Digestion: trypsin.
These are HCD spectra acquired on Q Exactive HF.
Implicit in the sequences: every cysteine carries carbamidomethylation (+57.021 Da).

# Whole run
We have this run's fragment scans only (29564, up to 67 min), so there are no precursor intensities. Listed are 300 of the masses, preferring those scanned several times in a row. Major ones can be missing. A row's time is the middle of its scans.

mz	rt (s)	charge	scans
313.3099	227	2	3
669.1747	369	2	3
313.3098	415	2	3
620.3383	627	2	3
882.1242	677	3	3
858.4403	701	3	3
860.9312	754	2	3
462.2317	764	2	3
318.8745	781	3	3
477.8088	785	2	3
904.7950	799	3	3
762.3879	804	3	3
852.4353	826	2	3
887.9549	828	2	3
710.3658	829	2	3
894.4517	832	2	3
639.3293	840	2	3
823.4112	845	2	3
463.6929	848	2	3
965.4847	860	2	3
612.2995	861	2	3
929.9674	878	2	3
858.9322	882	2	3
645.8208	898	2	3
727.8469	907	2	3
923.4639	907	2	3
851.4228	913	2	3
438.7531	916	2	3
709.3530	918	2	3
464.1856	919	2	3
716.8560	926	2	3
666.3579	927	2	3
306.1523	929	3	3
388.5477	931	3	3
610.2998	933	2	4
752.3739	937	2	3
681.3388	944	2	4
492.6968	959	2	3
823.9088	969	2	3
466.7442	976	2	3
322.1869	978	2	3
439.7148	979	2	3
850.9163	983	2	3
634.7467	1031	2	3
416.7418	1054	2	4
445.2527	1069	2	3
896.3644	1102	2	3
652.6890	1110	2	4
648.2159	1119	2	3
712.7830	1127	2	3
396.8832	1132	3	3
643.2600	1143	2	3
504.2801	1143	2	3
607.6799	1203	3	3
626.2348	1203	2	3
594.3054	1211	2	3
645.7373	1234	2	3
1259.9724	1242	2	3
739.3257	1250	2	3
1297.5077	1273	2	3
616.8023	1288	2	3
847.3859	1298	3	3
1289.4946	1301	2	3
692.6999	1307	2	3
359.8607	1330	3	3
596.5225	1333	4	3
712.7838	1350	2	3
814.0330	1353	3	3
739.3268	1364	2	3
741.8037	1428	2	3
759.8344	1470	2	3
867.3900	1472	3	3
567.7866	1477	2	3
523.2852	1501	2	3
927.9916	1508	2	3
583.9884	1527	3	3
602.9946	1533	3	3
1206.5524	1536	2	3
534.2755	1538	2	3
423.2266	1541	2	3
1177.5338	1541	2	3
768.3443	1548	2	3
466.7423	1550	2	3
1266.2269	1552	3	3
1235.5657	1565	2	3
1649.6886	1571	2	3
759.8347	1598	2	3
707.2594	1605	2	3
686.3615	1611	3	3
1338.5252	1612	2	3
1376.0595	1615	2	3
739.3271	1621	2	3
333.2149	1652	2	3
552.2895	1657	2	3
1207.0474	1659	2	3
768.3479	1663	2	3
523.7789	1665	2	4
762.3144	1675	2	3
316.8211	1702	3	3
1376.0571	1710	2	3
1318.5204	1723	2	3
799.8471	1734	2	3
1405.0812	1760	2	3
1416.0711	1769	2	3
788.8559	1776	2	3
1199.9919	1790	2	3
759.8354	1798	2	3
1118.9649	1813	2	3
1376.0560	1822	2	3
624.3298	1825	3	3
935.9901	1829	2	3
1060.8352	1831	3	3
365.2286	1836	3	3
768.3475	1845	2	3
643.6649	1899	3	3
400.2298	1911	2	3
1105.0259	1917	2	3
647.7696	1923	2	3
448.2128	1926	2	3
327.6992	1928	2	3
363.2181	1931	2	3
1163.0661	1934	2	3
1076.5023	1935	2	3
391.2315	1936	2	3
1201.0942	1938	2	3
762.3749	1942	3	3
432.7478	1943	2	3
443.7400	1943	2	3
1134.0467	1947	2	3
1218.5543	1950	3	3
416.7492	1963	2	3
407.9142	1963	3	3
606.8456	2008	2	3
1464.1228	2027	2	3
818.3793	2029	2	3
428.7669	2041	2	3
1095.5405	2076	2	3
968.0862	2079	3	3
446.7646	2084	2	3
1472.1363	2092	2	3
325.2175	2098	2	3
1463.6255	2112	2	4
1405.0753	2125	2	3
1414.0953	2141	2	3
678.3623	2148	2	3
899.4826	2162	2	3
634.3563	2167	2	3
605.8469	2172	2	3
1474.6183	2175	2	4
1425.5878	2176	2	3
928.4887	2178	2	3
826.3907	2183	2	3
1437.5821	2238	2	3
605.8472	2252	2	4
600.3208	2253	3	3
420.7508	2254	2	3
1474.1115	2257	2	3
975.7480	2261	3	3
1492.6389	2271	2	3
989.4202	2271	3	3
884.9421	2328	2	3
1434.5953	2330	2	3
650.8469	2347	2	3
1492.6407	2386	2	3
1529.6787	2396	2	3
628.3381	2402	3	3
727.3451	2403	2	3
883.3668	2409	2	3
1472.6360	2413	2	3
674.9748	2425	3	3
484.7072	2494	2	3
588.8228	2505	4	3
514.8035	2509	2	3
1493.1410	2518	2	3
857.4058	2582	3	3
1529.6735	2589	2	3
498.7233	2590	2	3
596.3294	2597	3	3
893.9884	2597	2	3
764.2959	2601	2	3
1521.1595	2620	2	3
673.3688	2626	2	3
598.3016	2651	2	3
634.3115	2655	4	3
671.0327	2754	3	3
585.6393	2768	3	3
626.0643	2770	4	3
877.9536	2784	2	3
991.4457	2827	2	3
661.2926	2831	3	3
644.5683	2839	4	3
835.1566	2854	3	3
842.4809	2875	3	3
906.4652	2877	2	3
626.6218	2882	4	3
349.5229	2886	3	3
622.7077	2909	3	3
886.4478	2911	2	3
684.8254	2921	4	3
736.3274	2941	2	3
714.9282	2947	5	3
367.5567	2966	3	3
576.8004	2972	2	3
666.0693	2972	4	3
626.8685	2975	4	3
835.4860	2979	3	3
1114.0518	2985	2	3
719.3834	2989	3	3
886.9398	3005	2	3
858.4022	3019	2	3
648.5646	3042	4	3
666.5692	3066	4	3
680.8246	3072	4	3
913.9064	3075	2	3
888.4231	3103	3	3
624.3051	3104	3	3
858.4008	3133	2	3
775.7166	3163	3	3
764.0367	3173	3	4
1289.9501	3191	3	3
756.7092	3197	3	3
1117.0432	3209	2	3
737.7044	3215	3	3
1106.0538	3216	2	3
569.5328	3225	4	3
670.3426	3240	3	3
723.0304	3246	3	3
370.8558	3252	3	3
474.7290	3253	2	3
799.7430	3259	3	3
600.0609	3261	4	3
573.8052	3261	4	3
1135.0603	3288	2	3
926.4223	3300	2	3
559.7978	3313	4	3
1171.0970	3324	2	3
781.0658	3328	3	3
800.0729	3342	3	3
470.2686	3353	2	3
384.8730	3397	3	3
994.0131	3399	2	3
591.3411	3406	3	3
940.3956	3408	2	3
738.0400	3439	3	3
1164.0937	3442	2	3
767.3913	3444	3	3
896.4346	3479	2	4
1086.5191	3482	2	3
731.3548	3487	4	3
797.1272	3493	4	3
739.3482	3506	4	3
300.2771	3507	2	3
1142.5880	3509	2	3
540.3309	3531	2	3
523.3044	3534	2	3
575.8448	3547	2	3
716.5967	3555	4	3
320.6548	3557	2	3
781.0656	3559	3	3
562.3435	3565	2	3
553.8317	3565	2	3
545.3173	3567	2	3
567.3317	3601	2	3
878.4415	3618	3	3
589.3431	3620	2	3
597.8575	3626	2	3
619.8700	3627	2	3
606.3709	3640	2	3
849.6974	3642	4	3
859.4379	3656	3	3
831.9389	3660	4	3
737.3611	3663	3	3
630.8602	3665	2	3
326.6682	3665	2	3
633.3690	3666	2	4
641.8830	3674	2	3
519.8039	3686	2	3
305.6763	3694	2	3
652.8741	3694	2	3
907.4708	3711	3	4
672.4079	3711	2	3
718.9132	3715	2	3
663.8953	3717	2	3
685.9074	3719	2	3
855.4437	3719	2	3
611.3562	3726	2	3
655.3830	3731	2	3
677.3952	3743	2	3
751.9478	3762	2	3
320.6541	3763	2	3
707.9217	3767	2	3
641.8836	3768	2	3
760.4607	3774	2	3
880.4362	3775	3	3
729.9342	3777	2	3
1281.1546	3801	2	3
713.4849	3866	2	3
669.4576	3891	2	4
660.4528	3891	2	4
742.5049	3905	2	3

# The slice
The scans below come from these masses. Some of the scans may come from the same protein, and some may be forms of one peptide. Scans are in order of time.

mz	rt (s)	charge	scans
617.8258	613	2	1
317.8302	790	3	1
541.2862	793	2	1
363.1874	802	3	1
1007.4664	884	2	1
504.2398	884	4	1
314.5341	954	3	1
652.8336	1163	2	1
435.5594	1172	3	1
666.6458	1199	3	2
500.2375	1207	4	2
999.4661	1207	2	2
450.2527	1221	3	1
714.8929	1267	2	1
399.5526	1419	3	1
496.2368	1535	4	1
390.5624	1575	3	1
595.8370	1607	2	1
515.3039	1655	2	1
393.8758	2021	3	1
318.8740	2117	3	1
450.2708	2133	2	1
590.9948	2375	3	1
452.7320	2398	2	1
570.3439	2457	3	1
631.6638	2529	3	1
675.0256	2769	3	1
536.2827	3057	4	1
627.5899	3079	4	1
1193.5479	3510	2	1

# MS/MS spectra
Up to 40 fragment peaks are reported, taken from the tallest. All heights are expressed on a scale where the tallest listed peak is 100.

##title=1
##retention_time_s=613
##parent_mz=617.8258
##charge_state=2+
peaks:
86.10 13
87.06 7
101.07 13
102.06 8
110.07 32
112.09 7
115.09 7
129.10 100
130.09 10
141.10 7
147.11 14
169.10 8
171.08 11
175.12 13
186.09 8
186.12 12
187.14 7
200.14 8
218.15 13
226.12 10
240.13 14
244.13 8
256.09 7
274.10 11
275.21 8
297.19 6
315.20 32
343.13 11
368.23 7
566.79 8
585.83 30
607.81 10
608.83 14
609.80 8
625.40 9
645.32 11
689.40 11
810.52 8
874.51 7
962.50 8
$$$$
Putative IDs: {"GDTSGKVM[Oxidation]KPAK": "99%"}
Fragment annotation: 129.10 [y_1-H2O], 130.09 [y_1-NH3], 147.11 [y_1], 200.14 [y_2-H2O], 218.15 [y_2], 256.09 [b_3-H2O], 274.10 [b_3], 297.19 [y_3-H2O], 315.20 [y_3], 343.13 [b_4-H2O], 585.83 [parent-CH4SO(2+)], 608.83 [parent-H2O(2+)], 625.40 [y_6-CH4SO], 645.32 [b_7], 689.40 [y_6], 810.52 [y_8-CH4SO], 874.51 [y_8]

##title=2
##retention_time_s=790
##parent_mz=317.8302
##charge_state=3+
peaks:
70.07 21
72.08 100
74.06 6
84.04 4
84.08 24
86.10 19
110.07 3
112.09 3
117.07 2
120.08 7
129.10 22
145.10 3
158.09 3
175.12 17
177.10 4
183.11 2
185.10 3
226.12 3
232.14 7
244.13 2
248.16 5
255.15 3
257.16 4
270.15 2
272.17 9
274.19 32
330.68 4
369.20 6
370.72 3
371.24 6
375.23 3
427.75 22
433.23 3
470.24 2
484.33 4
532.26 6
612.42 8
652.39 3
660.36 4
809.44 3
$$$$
Putative IDs: {"SGFKYHGR": "99%"}
Fragment annotation: 84.08 [imm. K-NH3], 110.07 [imm. H], 112.09 [imm. R-NH3], 117.07 [a_2], 120.08 [imm. F], 158.09 [y_1-NH3], 175.12 [y_1], 185.10 [y_3(2+)], 232.14 [y_2], 330.68 [y_5(2+)], 369.20 [y_3], 532.26 [y_4], 660.36 [y_5]

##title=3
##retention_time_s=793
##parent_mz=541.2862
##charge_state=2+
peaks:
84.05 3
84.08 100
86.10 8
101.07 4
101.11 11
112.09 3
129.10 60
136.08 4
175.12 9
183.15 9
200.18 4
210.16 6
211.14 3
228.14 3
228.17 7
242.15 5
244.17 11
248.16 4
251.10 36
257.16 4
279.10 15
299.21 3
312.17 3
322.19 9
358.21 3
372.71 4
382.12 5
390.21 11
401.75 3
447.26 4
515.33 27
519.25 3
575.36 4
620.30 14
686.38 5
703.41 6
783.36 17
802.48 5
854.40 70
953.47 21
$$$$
Putative IDs: {"KVAYTEGSAR": "99%"}
Fragment annotation: 84.05 [imm. E-H2O], 84.08 [imm. K-NH3], 101.11 [a_1], 112.09 [imm. R-NH3], 136.08 [imm. Y], 175.12 [y_1], 200.18 [a_2], 210.16 [b_2-H2O], 211.14 [b_2-NH3], 228.17 [b_2], 299.21 [b_3], 390.21 [y_4], 519.25 [y_5], 620.30 [y_6], 783.36 [y_7], 854.40 [y_8], 953.47 [y_9]

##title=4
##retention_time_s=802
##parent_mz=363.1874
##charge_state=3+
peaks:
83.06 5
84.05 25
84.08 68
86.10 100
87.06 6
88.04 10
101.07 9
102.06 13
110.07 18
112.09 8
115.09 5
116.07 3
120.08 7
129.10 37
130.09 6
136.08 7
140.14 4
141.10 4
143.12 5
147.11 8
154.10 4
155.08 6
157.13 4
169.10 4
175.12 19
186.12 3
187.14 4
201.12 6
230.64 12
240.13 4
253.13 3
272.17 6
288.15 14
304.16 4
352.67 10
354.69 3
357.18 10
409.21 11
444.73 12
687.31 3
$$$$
Putative IDs: {"QAALEDRER": "99%"}
Fragment annotation: 84.05 [imm. E-H2O], 86.10 [imm. L/I], 88.04 [imm. D], 101.07 [a_1], 102.06 [imm. E], 112.09 [imm. R-NH3], 175.12 [y_1], 230.64 [y_3(2+)], 253.13 [b_3-H2O], 288.15 [y_4(2+)], 304.16 [y_2], 352.67 [y_5(2+)], 357.18 [parent-H2O(3+)], 409.21 [y_6(2+)], 444.73 [y_7(2+)], 687.31 [y_5-NH3]

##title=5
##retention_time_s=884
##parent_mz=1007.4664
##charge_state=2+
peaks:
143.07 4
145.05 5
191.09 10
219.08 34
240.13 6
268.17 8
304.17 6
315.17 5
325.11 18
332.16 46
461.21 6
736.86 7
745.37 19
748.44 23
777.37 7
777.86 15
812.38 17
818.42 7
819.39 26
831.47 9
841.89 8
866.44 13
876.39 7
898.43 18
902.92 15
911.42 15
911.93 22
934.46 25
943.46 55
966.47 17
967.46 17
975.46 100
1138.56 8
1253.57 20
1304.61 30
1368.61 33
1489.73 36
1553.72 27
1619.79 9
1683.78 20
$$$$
Putative IDs: {"M[Oxidation]ALEGKDDNEM[Oxidation]GTTSVRK": "90%"}
Fragment annotation: 191.09 [a_2], 219.08 [b_2], 268.17 [b_3-CH4SO], 304.17 [a_3], 315.17 [internal EGK], 332.16 [b_3], 461.21 [b_4], 745.37 [y_14-CH4SO(2+)], 748.44 [y_7], 777.37 [y_14(2+)], 812.38 [b_8-CH4SO], 831.47 [y_8-CH4SO], 841.89 [y_15(2+)], 876.39 [b_8], 898.43 [y_16(2+)], 975.46 [parent-CH4SO(2+)], 1138.56 [y_10], 1253.57 [y_11], 1304.61 [y_12-CH4SO], 1368.61 [y_12], 1489.73 [y_14-CH4SO], 1553.72 [y_14]

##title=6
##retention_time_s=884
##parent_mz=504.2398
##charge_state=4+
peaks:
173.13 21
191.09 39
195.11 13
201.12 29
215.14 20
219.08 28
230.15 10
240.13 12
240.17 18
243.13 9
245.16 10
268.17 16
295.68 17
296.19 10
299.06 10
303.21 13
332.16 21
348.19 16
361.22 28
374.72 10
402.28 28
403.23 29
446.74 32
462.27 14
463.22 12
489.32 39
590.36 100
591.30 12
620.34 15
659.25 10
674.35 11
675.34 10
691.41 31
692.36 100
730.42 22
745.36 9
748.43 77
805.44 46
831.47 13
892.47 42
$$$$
Same neutral mass as scan 5, at another charge and at about the same time. Recurring here: scan 5's b_2, b_3 and y_7.
Putative IDs: {"M[Oxidation]ALEGKDDNEM[Oxidation]GTTSVRK": "90%"}
Fragment annotation: 191.09 [a_2], 215.14 [internal LE-CO], 219.08 [b_2], 243.13 [internal LE], 245.16 [y_4(2+)], 268.17 [b_3-CH4SO], 295.68 [y_5(2+)], 303.21 [y_2], 332.16 [b_3], 374.72 [y_7(2+)], 402.28 [y_3], 489.32 [y_4], 590.36 [y_5], 691.41 [y_6], 730.42 [y_7-H2O], 748.43 [y_7], 831.47 [y_8-CH4SO]

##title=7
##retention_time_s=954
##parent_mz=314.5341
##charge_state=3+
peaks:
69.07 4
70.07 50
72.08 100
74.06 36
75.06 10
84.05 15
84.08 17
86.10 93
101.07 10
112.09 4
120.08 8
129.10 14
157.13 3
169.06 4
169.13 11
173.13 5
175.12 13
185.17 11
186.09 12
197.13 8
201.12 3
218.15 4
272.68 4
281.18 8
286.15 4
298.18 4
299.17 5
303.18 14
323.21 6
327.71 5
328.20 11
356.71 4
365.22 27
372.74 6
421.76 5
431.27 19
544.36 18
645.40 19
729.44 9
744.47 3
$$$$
Putative IDs: {"VIGQIKQR": "99%"}
Fragment annotation: 72.08 [imm. V], 84.05 [imm. Q-NH3], 84.08 [imm. K-NH3], 86.10 [imm. L/I], 101.07 [imm. Q], 112.09 [imm. R-NH3], 175.12 [y_1], 185.17 [a_2], 186.09 [internal GQ], 272.68 [y_4(2+)], 286.15 [y_2-NH3], 299.17 [internal IGQ], 303.18 [y_2], 328.20 [y_5-NH3(2+)], 356.71 [y_6-NH3(2+)], 365.22 [y_6(2+)], 421.76 [y_7(2+)], 431.27 [y_3], 544.36 [y_4], 729.44 [y_6]

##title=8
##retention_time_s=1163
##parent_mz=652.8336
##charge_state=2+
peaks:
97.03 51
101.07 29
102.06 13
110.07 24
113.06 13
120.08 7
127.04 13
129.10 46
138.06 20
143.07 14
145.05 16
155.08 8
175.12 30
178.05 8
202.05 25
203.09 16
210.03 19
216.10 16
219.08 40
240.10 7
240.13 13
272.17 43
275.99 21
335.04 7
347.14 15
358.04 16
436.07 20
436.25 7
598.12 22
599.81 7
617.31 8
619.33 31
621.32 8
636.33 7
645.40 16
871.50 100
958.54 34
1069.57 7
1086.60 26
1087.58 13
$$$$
Putative IDs: {"AM[Oxidation]QSPESIAAKR": "99%"}
Fragment annotation: 101.07 [imm. Q], 102.06 [imm. E], 155.08 [b_2-CH4SO], 175.12 [y_1], 219.08 [b_2], 347.14 [b_3], 436.25 [y_8(2+)], 617.31 [y_11(2+)], 645.40 [y_6], 871.50 [y_8], 958.54 [y_9], 1069.57 [y_10-NH3], 1086.60 [y_10]

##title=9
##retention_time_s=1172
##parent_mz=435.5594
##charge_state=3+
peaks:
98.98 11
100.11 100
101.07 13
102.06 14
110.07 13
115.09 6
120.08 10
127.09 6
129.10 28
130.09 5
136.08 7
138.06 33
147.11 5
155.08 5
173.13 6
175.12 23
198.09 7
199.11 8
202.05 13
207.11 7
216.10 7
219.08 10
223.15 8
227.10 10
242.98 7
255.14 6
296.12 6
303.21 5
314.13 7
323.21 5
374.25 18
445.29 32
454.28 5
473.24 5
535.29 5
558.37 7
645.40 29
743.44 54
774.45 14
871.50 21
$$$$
The same neutral mass as scan 8, in a different charge state and at about the same time. Shared peaks include that scan's b_2, y_1, y_6 and y_8.
Putative IDs: {"AM[Oxidation]QSPESIAAKR": "99%"}
Fragment annotation: 101.07 [imm. Q], 102.06 [imm. E], 155.08 [b_2-CH4SO], 175.12 [y_1], 219.08 [b_2], 223.15 [y_4(2+)], 296.12 [internal SPE-H2O], 303.21 [y_2], 314.13 [internal SPE], 323.21 [y_6(2+)], 374.25 [y_3], 445.29 [y_4], 535.29 [y_10-NH3(2+)], 558.37 [y_5], 645.40 [y_6], 774.45 [y_7], 871.50 [y_8]

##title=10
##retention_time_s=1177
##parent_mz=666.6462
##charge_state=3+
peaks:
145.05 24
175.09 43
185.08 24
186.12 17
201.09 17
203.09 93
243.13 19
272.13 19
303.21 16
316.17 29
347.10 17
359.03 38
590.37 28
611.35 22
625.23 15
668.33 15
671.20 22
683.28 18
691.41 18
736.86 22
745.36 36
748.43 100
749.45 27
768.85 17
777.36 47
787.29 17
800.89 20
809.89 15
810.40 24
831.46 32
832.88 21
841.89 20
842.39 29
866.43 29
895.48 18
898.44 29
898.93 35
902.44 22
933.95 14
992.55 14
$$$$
Against scan 5, the neutral mass is about 16.00 Da lighter. Shared peaks include that scan's y_7, y_14(2+), y_15(2+) and y_16(2+). Moved by the same mass: that scan's b_2 to 203.09, b_3 to 316.17.
Putative IDs: {"MALEGKDDNEM[Oxidation]GTTSVRK": "99%"}
Fragment annotation: 175.09 [a_2], 186.12 [internal GK], 203.09 [b_2], 243.13 [internal LE], 303.21 [y_2], 316.17 [b_3], 590.37 [y_5], 691.41 [y_6], 745.36 [b_7], 748.43 [y_7], 768.85 [y_14-NH3(2+)], 777.36 [y_14(2+)], 809.89 [y_15-CH4SO(2+)], 810.40 [y_15-CH4SO(2+) isotope], 831.46 [y_8-CH4SO], 832.88 [y_15-H2O(2+)], 841.89 [y_15(2+)], 842.39 [y_15(2+) isotope], 866.43 [y_16-CH4SO(2+)], 895.48 [y_8], 898.44 [y_16(2+)], 933.95 [y_17(2+)]

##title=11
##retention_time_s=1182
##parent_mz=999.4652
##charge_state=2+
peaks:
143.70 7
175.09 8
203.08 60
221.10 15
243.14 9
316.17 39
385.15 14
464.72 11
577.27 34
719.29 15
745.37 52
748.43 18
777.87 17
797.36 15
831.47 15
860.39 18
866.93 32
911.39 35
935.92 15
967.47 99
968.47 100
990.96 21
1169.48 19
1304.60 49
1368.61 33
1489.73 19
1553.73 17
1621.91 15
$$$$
Same neutral mass as scan 10, at another charge and at about the same time. Recurring here: that scan's b_2, b_3, b_7 and y_7.
Putative IDs: {"MALEGKDDNEM[Oxidation]GTTSVRK": "90%"}
Fragment annotation: 175.09 [a_2], 203.08 [b_2], 316.17 [b_3], 745.37 [b_7], 748.43 [y_7], 831.47 [y_8-CH4SO], 860.39 [b_8], 967.47 [parent-CH4SO(2+)], 990.96 [parent-NH3(2+)], 1368.61 [y_12], 1489.73 [y_14-CH4SO], 1553.73 [y_14]

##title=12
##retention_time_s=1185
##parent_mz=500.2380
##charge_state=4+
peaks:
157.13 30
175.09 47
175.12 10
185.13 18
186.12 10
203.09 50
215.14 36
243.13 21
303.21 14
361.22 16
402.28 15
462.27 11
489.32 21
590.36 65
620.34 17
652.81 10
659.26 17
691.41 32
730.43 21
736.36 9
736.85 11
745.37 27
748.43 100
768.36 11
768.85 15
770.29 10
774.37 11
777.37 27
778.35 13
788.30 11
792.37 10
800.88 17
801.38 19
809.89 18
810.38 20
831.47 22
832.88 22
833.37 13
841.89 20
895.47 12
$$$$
The same neutral mass as scan 10, in a different charge state and at about the same time. Shared peaks include that scan's b_2, y_2, y_5, y_6, y_7, y_8, y_14(2+) and y_15(2+).
Putative IDs: {"MALEGKDDNEM[Oxidation]GTTSVRK": "99%"}
Fragment annotation: 157.13 [internal AL-CO], 175.09 [a_2], 185.13 [internal AL], 186.12 [internal GK], 203.09 [b_2], 215.14 [internal LE-CO], 243.13 [internal LE], 303.21 [y_2], 402.28 [y_3], 489.32 [y_4], 590.36 [y_5], 691.41 [y_6], 730.43 [y_7-H2O], 745.37 [y_14-CH4SO(2+)], 748.43 [y_7], 768.36 [y_14-H2O(2+)], 768.85 [y_14-NH3(2+)], 777.37 [y_14(2+)], 809.89 [y_15-CH4SO(2+)], 810.38 [y_15-CH4SO(2+) isotope], 831.47 [y_8-CH4SO], 832.88 [y_15-H2O(2+)], 841.89 [y_15(2+)], 895.47 [y_8]

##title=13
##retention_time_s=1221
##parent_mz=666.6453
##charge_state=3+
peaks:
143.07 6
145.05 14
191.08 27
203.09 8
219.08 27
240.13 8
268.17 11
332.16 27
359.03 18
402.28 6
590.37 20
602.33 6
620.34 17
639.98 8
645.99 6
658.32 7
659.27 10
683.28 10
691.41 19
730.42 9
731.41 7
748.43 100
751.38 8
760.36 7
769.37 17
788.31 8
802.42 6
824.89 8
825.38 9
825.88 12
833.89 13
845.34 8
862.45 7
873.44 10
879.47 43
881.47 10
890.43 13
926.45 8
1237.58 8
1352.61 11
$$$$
The same precursor as scan 10. A modification may sit on another residue here, which would move the fragments between the two sites. The peaks in common include scan 10's y_5, y_6 and y_7.
Putative IDs: {"M[Oxidation]ALEGKDDNEMGTTSVRK": "99%"}
Fragment annotation: 191.08 [a_2], 219.08 [b_2], 268.17 [b_3-CH4SO], 332.16 [b_3], 402.28 [y_3], 590.37 [y_5], 691.41 [y_6], 730.42 [y_7-H2O], 731.41 [y_7-NH3], 748.43 [y_7], 760.36 [y_14-H2O(2+)], 769.37 [y_14(2+)], 824.89 [y_15-H2O(2+)], 825.38 [y_15-NH3(2+)], 825.88 [y_15-NH3(2+) isotope], 833.89 [y_15(2+)], 862.45 [y_8-NH3], 879.47 [y_8], 890.43 [y_16(2+)], 1237.58 [y_11], 1352.61 [y_12]

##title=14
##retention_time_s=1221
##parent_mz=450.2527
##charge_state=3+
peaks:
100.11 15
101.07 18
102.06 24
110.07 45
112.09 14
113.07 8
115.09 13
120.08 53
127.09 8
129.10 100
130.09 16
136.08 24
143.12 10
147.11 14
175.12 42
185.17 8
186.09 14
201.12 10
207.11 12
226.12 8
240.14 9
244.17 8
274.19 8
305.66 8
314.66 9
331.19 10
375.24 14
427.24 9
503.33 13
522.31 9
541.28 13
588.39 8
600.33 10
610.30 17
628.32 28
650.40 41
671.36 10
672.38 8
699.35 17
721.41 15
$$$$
Putative IDs: {"NRGVNSAFTVRK": "99%"}
Fragment annotation: 112.09 [imm. R-NH3], 120.08 [imm. F], 129.10 [y_1-H2O], 130.09 [y_1-NH3], 147.11 [y_1], 305.66 [b_6-H2O(2+)], 314.66 [b_6(2+)], 427.24 [b_4], 503.33 [y_4], 541.28 [b_5], 610.30 [b_6-H2O], 628.32 [b_6], 650.40 [y_5], 671.36 [a_7], 699.35 [b_7]

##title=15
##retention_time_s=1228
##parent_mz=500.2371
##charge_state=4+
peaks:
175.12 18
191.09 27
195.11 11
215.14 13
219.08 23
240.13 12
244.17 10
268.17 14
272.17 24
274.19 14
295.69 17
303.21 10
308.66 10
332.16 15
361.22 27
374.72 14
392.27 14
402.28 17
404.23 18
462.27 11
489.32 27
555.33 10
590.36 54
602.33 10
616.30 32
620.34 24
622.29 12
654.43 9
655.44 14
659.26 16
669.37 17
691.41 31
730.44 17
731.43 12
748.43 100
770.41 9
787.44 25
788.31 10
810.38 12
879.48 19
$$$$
The same neutral mass as scan 10, at another charge. A modification may sit on another residue here, which would move the fragments between the two sites. Recurring here: that scan's y_2, y_5, y_6 and y_7.
Putative IDs: {"M[Oxidation]ALEGKDDNEMGTTSVRK": "99%"}
Fragment annotation: 191.09 [a_2], 219.08 [b_2], 268.17 [b_3-CH4SO], 295.69 [y_5(2+)], 303.21 [y_2], 332.16 [b_3], 374.72 [y_7(2+)], 402.28 [y_3], 489.32 [y_4], 590.36 [y_5], 691.41 [y_6], 748.43 [y_7], 879.48 [y_8]

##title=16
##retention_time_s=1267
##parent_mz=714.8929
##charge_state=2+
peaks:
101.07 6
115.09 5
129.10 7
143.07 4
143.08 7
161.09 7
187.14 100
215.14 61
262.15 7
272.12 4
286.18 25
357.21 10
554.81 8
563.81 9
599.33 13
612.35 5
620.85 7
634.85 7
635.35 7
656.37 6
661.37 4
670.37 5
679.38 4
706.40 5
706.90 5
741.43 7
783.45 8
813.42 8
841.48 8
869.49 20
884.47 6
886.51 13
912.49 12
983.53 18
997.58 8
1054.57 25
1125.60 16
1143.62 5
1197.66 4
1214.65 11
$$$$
Putative IDs: {"TLAAVREQKEAAAA": "99%"}
Fragment annotation: 101.07 [imm. Q], 143.08 [y_2-H2O], 161.09 [y_2], 187.14 [a_2], 215.14 [b_2], 272.12 [internal EAA], 286.18 [b_3], 357.21 [b_4], 554.81 [b_10-H2O(2+)], 563.81 [b_10(2+)], 599.33 [b_11(2+)], 634.85 [b_12(2+)], 635.35 [b_12(2+) isotope], 670.37 [b_13(2+)], 741.43 [b_7], 869.49 [b_8], 997.58 [b_9], 1054.57 [y_10-H2O], 1125.60 [y_11-H2O], 1143.62 [y_11], 1197.66 [b_11], 1214.65 [y_12]

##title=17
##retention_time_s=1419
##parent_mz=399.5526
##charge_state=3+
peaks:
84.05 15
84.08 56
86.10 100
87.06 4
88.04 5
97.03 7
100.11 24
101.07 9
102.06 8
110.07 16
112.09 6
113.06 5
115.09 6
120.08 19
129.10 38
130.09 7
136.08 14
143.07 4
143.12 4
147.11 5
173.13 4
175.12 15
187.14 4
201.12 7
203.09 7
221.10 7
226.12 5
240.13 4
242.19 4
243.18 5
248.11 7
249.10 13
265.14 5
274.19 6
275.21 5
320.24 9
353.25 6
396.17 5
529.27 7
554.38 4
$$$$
Putative IDs: {"QHFPDSPLKK": "90%"}
Fragment annotation: 84.05 [imm. Q-NH3], 84.08 [imm. K-NH3], 86.10 [imm. L/I], 88.04 [imm. D], 101.07 [a_1], 110.07 [imm. H], 120.08 [imm. F], 129.10 [y_1-H2O], 130.09 [y_1-NH3], 147.11 [y_1], 243.18 [y_4(2+)], 248.11 [b_2-H2O], 249.10 [b_2-NH3], 275.21 [y_2], 396.17 [b_3-NH3]

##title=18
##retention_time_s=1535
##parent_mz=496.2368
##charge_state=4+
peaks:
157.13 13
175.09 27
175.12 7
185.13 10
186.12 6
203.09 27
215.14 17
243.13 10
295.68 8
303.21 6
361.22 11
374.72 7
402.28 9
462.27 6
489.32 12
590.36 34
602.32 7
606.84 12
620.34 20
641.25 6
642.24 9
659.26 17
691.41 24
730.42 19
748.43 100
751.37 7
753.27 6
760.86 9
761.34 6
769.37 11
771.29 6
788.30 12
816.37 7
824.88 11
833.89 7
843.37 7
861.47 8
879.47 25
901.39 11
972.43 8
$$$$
Against scan 13, this peptide measures about 16.00 Da lighter. Shared peaks include that scan's y_3, y_5, y_6, y_7, y_8, y_14(2+) and y_15(2+). Shifted by that mass: that scan's b_2 to 203.09.
Putative IDs: {"MALEGKDDNEMGTTSVRK": "99%"}
Fragment annotation: 157.13 [internal AL-CO], 175.09 [a_2], 185.13 [internal AL], 186.12 [internal GK], 203.09 [b_2], 215.14 [internal LE-CO], 243.13 [internal LE], 295.68 [y_5(2+)], 303.21 [y_2], 374.72 [y_7(2+)], 402.28 [y_3], 489.32 [y_4], 590.36 [y_5], 691.41 [y_6], 730.42 [y_7-H2O], 748.43 [y_7], 760.86 [y_14-NH3(2+)], 769.37 [y_14(2+)], 824.88 [y_15-H2O(2+)], 833.89 [y_15(2+)], 879.47 [y_8]

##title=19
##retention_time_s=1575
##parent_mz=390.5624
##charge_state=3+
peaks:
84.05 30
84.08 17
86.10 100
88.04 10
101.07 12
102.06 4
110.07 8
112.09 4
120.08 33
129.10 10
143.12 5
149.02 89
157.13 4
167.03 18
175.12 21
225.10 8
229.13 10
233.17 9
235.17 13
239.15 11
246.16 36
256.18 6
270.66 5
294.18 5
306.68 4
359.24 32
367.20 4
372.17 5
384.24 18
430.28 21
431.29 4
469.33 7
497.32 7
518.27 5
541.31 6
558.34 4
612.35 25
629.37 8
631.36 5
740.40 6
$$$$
Putative IDs: {"VRAGLDQAIAR": "99%"}
Fragment annotation: 84.05 [imm. Q-NH3], 86.10 [imm. L/I], 88.04 [imm. D], 101.07 [imm. Q], 112.09 [imm. R-NH3], 175.12 [y_1], 229.13 [y_2-NH3], 239.15 [b_2-NH3], 246.16 [y_2], 256.18 [b_2], 306.68 [b_6(2+)], 359.24 [y_3], 384.24 [b_4], 430.28 [y_4], 469.33 [a_5], 497.32 [b_5], 541.31 [y_5-NH3], 558.34 [y_5], 612.35 [b_6], 740.40 [b_7]

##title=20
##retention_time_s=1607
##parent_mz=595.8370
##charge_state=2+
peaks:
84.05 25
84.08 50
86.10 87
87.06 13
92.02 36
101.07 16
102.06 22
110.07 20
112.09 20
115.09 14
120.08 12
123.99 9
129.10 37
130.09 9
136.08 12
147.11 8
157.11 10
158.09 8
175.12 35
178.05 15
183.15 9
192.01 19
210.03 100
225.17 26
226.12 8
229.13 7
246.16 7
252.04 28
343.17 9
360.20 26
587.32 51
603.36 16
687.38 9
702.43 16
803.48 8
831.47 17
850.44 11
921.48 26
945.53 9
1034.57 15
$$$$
Putative IDs: {"RIAYVVENAR": "99%"}
Fragment annotation: 84.05 [imm. E-H2O], 86.10 [imm. L/I], 87.06 [imm. N], 102.06 [imm. E], 112.09 [imm. R-NH3], 136.08 [imm. Y], 157.11 [y_1-H2O], 158.09 [y_1-NH3], 175.12 [y_1], 229.13 [y_2-NH3], 246.16 [y_2], 343.17 [y_3-NH3], 360.20 [y_3], 587.32 [parent-NH3(2+)], 603.36 [b_5], 687.38 [y_6], 702.43 [b_6], 803.48 [a_7], 831.47 [b_7], 850.44 [y_7], 921.48 [y_8], 945.53 [b_8], 1034.57 [y_9]

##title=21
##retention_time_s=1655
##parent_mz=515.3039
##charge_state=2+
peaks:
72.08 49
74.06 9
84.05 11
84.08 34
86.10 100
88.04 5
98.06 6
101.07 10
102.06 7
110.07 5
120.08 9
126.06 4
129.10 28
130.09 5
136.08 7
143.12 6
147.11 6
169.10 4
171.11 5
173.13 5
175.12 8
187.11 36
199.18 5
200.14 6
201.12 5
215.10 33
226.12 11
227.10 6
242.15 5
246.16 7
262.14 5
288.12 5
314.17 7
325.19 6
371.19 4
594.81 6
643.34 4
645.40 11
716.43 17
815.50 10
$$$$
Putative IDs: {"DVVAAVEAKK": "70%", "something else": "30%"}
Fragment annotation: 72.08 [imm. V], 84.05 [imm. E-H2O], 84.08 [imm. K-NH3], 88.04 [a_1], 102.06 [imm. E], 129.10 [y_1-H2O], 130.09 [y_1-NH3], 147.11 [y_1], 187.11 [a_2], 215.10 [b_2], 242.15 [internal VAA], 314.17 [b_3], 371.19 [internal AAVE], 645.40 [y_6], 716.43 [y_7], 815.50 [y_8]

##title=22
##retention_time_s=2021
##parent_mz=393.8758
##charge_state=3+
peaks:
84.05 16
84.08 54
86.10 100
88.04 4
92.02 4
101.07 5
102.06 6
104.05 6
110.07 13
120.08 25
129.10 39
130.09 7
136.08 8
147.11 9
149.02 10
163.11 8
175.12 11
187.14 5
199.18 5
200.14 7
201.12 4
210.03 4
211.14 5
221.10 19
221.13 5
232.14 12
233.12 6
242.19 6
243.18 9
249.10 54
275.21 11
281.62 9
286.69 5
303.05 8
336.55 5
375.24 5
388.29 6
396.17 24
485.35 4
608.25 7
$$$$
Relative to scan 17, this peptide measures about 17.03 Da lighter. The peaks in common include that scan's y_1, y_2 and y_4(2+).
Putative IDs: {"[Gln->pyro-Glu]-QHFPDSPLKK": "99%"}
Fragment annotation: 84.05 [a_1], 84.08 [imm. K-NH3], 86.10 [imm. L/I], 88.04 [imm. D], 101.07 [imm. Q], 110.07 [imm. H], 120.08 [imm. F], 129.10 [y_1-H2O], 130.09 [y_1-NH3], 147.11 [y_1], 211.14 [internal PL], 221.10 [a_2], 242.19 [internal LK], 243.18 [y_4(2+)], 249.10 [b_2], 275.21 [y_2], 286.69 [y_5(2+)], 388.29 [y_3], 396.17 [b_3], 485.35 [y_4], 608.25 [b_5]

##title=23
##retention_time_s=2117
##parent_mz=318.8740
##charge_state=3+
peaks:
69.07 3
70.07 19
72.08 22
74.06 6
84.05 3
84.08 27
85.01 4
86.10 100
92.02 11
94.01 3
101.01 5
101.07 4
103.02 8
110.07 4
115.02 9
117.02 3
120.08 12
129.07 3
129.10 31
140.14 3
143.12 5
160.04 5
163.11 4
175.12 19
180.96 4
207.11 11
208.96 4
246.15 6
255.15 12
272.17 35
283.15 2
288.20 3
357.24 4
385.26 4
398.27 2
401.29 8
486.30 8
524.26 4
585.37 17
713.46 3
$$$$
Putative IDs: {"AGLKVTLPR": "99%"}
Fragment annotation: 70.07 [imm. P], 72.08 [imm. V], 74.06 [imm. T], 84.08 [imm. K-NH3], 86.10 [imm. L/I], 101.07 [a_2], 129.07 [b_2], 175.12 [y_1], 255.15 [y_2-NH3], 272.17 [y_2], 357.24 [y_6(2+)], 385.26 [y_3], 398.27 [internal GLKV], 486.30 [y_4], 585.37 [y_5], 713.46 [y_6]

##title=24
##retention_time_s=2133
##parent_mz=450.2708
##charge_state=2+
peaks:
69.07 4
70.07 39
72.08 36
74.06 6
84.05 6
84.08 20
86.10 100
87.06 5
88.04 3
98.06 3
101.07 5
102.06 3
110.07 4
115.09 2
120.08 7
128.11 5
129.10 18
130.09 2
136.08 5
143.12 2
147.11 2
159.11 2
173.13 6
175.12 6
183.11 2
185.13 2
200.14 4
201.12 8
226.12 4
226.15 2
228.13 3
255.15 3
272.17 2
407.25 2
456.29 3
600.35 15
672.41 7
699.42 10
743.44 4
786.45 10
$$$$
Putative IDs: {"ISVGSPLAR": "99%"}
Fragment annotation: 70.07 [imm. P], 72.08 [imm. V], 86.10 [imm. L/I], 173.13 [a_2], 175.12 [y_1], 183.11 [b_2-H2O], 185.13 [internal LA], 201.12 [b_2], 272.17 [y_5(2+)], 456.29 [y_4], 600.35 [y_6], 699.42 [y_7], 786.45 [y_8]

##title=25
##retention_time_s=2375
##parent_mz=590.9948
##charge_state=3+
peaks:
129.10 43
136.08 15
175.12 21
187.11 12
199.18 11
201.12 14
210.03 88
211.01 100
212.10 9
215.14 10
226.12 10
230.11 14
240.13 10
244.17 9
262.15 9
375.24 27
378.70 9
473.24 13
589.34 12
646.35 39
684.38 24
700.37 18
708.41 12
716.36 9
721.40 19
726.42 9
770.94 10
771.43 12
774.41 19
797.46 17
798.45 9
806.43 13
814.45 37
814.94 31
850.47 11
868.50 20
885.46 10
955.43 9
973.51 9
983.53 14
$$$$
Putative IDs: {"AASVQRALAQQGVDISR via the M+1 peak": "99%"}
Fragment annotation: 175.12 [y_1], 187.11 [internal SV], 201.12 [internal IS], 212.10 [b_3-H2O], 230.11 [b_3], 262.15 [y_2], 375.24 [y_3], 378.70 [y_7-H2O(2+)], 589.34 [y_5], 646.35 [y_6], 684.38 [b_7], 721.40 [y_13(2+)], 770.94 [y_14(2+)], 771.43 [y_14(2+) isotope], 774.41 [y_7], 797.46 [b_8], 814.45 [y_15(2+)], 868.50 [b_9], 885.46 [y_8-NH3], 973.51 [y_9]

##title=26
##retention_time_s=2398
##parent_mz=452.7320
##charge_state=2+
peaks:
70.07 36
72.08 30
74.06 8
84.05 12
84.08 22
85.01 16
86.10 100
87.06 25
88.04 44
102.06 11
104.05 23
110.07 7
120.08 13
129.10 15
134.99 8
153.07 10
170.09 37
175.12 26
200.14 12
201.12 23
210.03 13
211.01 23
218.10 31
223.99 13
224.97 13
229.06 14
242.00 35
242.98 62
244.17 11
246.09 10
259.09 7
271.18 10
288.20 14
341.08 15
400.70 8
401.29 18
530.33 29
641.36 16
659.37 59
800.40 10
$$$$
Putative IDs: {"NMEELIR": "99%"}
Fragment annotation: 84.05 [imm. E-H2O], 86.10 [imm. L/I], 87.06 [a_1], 102.06 [imm. E], 104.05 [imm. M], 175.12 [y_1], 218.10 [a_2], 229.06 [b_2-NH3], 246.09 [b_2], 259.09 [internal EE], 271.18 [y_2-NH3], 288.20 [y_2], 401.29 [y_3], 530.33 [y_4], 641.36 [y_5-H2O], 659.37 [y_5]

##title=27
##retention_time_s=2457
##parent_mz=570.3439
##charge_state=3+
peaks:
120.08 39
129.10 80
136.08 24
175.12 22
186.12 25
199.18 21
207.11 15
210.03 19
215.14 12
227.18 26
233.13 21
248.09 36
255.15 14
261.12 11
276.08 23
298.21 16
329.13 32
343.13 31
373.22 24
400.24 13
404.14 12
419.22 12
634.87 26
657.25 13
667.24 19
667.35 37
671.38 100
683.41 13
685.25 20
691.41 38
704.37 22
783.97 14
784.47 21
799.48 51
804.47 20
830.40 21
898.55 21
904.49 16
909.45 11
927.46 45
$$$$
Putative IDs: {"AAGKLLEQVKGQLPTR": "99%"}
Fragment annotation: 175.12 [y_1], 373.22 [y_3], 400.24 [y_7(2+)], 634.87 [y_11(2+)], 671.38 [y_6], 683.41 [b_7], 691.41 [y_12(2+)], 783.97 [y_14(2+)], 784.47 [y_14(2+) isotope], 799.48 [y_7], 898.55 [y_8]

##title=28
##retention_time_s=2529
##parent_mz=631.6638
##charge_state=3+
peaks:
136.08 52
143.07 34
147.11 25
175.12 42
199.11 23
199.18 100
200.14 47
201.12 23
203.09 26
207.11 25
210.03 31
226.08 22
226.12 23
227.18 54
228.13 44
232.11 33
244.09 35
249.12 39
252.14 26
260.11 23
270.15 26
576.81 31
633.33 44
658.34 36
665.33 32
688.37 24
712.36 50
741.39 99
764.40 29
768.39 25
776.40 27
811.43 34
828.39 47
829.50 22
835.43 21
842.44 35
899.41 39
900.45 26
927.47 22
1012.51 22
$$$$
Putative IDs: {"IINEPTAAALAYGM[Oxidation]DKAK": "90%"}
Fragment annotation: 136.08 [imm. Y], 147.11 [y_1], 199.18 [a_2], 200.14 [y_2-H2O], 201.12 [y_2-NH3], 227.18 [b_2], 252.14 [internal PTA-H2O], 270.15 [internal PTA], 665.33 [y_6], 712.36 [y_14(2+)], 764.40 [y_7-CH4SO], 828.39 [y_7], 835.43 [y_8-CH4SO], 899.41 [y_8], 1012.51 [y_9]

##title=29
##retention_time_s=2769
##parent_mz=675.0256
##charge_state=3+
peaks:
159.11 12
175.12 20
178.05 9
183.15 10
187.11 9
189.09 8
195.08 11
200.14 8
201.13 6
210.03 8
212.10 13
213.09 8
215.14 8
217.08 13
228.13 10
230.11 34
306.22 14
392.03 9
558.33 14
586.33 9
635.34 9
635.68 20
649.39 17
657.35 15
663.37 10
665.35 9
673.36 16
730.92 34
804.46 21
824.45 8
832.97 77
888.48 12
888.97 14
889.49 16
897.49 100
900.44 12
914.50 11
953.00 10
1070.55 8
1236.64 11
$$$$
Putative IDs: {"TQEGFYKVRAGLDQAIAR": "99%"}
Fragment annotation: 175.12 [y_1], 212.10 [b_2-H2O], 213.09 [b_2-NH3], 230.11 [b_2], 558.33 [y_5], 649.39 [y_12(2+)], 673.36 [y_6], 730.92 [y_13(2+)], 804.46 [y_14(2+)], 824.45 [y_15-NH3(2+)], 832.97 [y_15(2+)], 888.48 [y_16-H2O(2+)], 888.97 [y_16-NH3(2+)], 897.49 [y_16(2+)], 914.50 [y_9], 953.00 [y_17-NH3(2+)]

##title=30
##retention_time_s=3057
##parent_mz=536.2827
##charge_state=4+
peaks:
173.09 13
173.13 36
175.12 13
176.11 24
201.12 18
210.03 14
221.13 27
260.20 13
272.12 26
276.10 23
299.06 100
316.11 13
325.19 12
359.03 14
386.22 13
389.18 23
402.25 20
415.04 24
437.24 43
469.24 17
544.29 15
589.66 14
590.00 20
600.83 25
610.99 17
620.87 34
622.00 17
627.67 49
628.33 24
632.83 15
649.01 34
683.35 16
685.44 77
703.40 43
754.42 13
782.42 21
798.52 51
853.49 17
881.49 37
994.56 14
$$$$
Putative IDs: {"FTAEDVKEIDYKDLNTLK": "60%", "something else": "40%"}
Fragment annotation: 221.13 [a_2], 260.20 [y_2], 703.40 [y_6], 994.56 [y_8]

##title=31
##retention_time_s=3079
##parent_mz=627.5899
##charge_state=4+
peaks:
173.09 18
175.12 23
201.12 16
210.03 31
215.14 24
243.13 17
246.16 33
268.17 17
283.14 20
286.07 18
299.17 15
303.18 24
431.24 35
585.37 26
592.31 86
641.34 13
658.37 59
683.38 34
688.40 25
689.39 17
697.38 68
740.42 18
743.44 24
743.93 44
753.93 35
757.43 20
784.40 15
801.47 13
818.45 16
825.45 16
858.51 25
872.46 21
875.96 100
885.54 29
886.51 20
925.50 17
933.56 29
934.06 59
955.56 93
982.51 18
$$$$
Putative IDs: {"AREATEAAIRNPLLEDVNLQGAR": "99%"}
Fragment annotation: 173.09 [internal AT], 175.12 [y_1], 215.14 [internal LE-CO], 243.13 [internal LE], 246.16 [y_2], 299.17 [internal LQG], 303.18 [y_3], 431.24 [y_4], 592.31 [b_11(2+)], 641.34 [y_6-NH3], 658.37 [y_6], 697.38 [b_13(2+)], 753.93 [b_14(2+)], 757.43 [y_7], 818.45 [b_15(2+)], 872.46 [y_8], 875.96 [b_16(2+)], 925.50 [b_17(2+)], 982.51 [b_18(2+)]

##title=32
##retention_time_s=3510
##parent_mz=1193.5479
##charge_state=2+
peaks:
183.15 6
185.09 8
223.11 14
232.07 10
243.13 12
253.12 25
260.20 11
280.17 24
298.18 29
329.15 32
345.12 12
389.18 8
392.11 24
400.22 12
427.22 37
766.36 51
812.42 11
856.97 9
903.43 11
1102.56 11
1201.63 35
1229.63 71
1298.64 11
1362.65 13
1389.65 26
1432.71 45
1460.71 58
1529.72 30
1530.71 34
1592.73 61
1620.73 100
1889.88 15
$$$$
Putative IDs: {"VDNVFGDRNLVCACPSIESYA": "90%"}
Fragment annotation: 185.09 [internal PS], 232.07 [internal CA], 243.13 [internal IE], 253.12 [y_2], 280.17 [internal PSI-H2O], 298.18 [internal PSI], 329.15 [b_3], 345.12 [internal CPS], 392.11 [internal CAC], 427.22 [internal PSIE], 766.36 [y_7], 903.43 [b_8], 1201.63 [a_11], 1229.63 [b_11], 1389.65 [b_12], 1432.71 [a_13], 1460.71 [b_13], 1592.73 [a_14], 1620.73 [b_14]

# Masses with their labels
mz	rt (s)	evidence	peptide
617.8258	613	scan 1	GDTSGKVM[Oxidation]KPAK
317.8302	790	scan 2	SGFKYHGR
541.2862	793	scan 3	KVAYTEGSAR
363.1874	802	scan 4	QAALEDRER
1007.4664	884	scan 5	M[Oxidation]ALEGKDDNEM[Oxidation]GTTSVRK
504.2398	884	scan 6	M[Oxidation]ALEGKDDNEM[Oxidation]GTTSVRK
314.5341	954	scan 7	VIGQIKQR
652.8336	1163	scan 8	AM[Oxidation]QSPESIAAKR
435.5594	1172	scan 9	AM[Oxidation]QSPESIAAKR
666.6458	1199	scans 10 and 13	M[Oxidation]ALEGKDDNEMGTTSVRK
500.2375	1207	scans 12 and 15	MALEGKDDNEM[Oxidation]GTTSVRK
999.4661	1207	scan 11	MALEGKDDNEM[Oxidation]GTTSVRK
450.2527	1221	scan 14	NRGVNSAFTVRK
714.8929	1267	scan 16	TLAAVREQKEAAAA
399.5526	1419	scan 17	QHFPDSPLKK
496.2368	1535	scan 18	MALEGKDDNEMGTTSVRK
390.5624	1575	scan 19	VRAGLDQAIAR
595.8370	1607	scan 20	RIAYVVENAR
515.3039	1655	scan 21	DVVAAVEAKK (uncertain)
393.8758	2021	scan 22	[Gln->pyro-Glu]-QHFPDSPLKK
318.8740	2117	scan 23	AGLKVTLPR
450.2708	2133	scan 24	ISVGSPLAR
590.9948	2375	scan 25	AASVQRALAQQGVDISR via the M+1 peak
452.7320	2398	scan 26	NMEELIR
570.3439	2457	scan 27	AAGKLLEQVKGQLPTR
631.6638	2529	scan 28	IINEPTAAALAYGM[Oxidation]DKAK
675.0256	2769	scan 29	TQEGFYKVRAGLDQAIAR
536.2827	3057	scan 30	FTAEDVKEIDYKDLNTLK (uncertain)
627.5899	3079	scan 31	AREATEAAIRNPLLEDVNLQGAR
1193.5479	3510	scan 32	VDNVFGDRNLVCACPSIESYA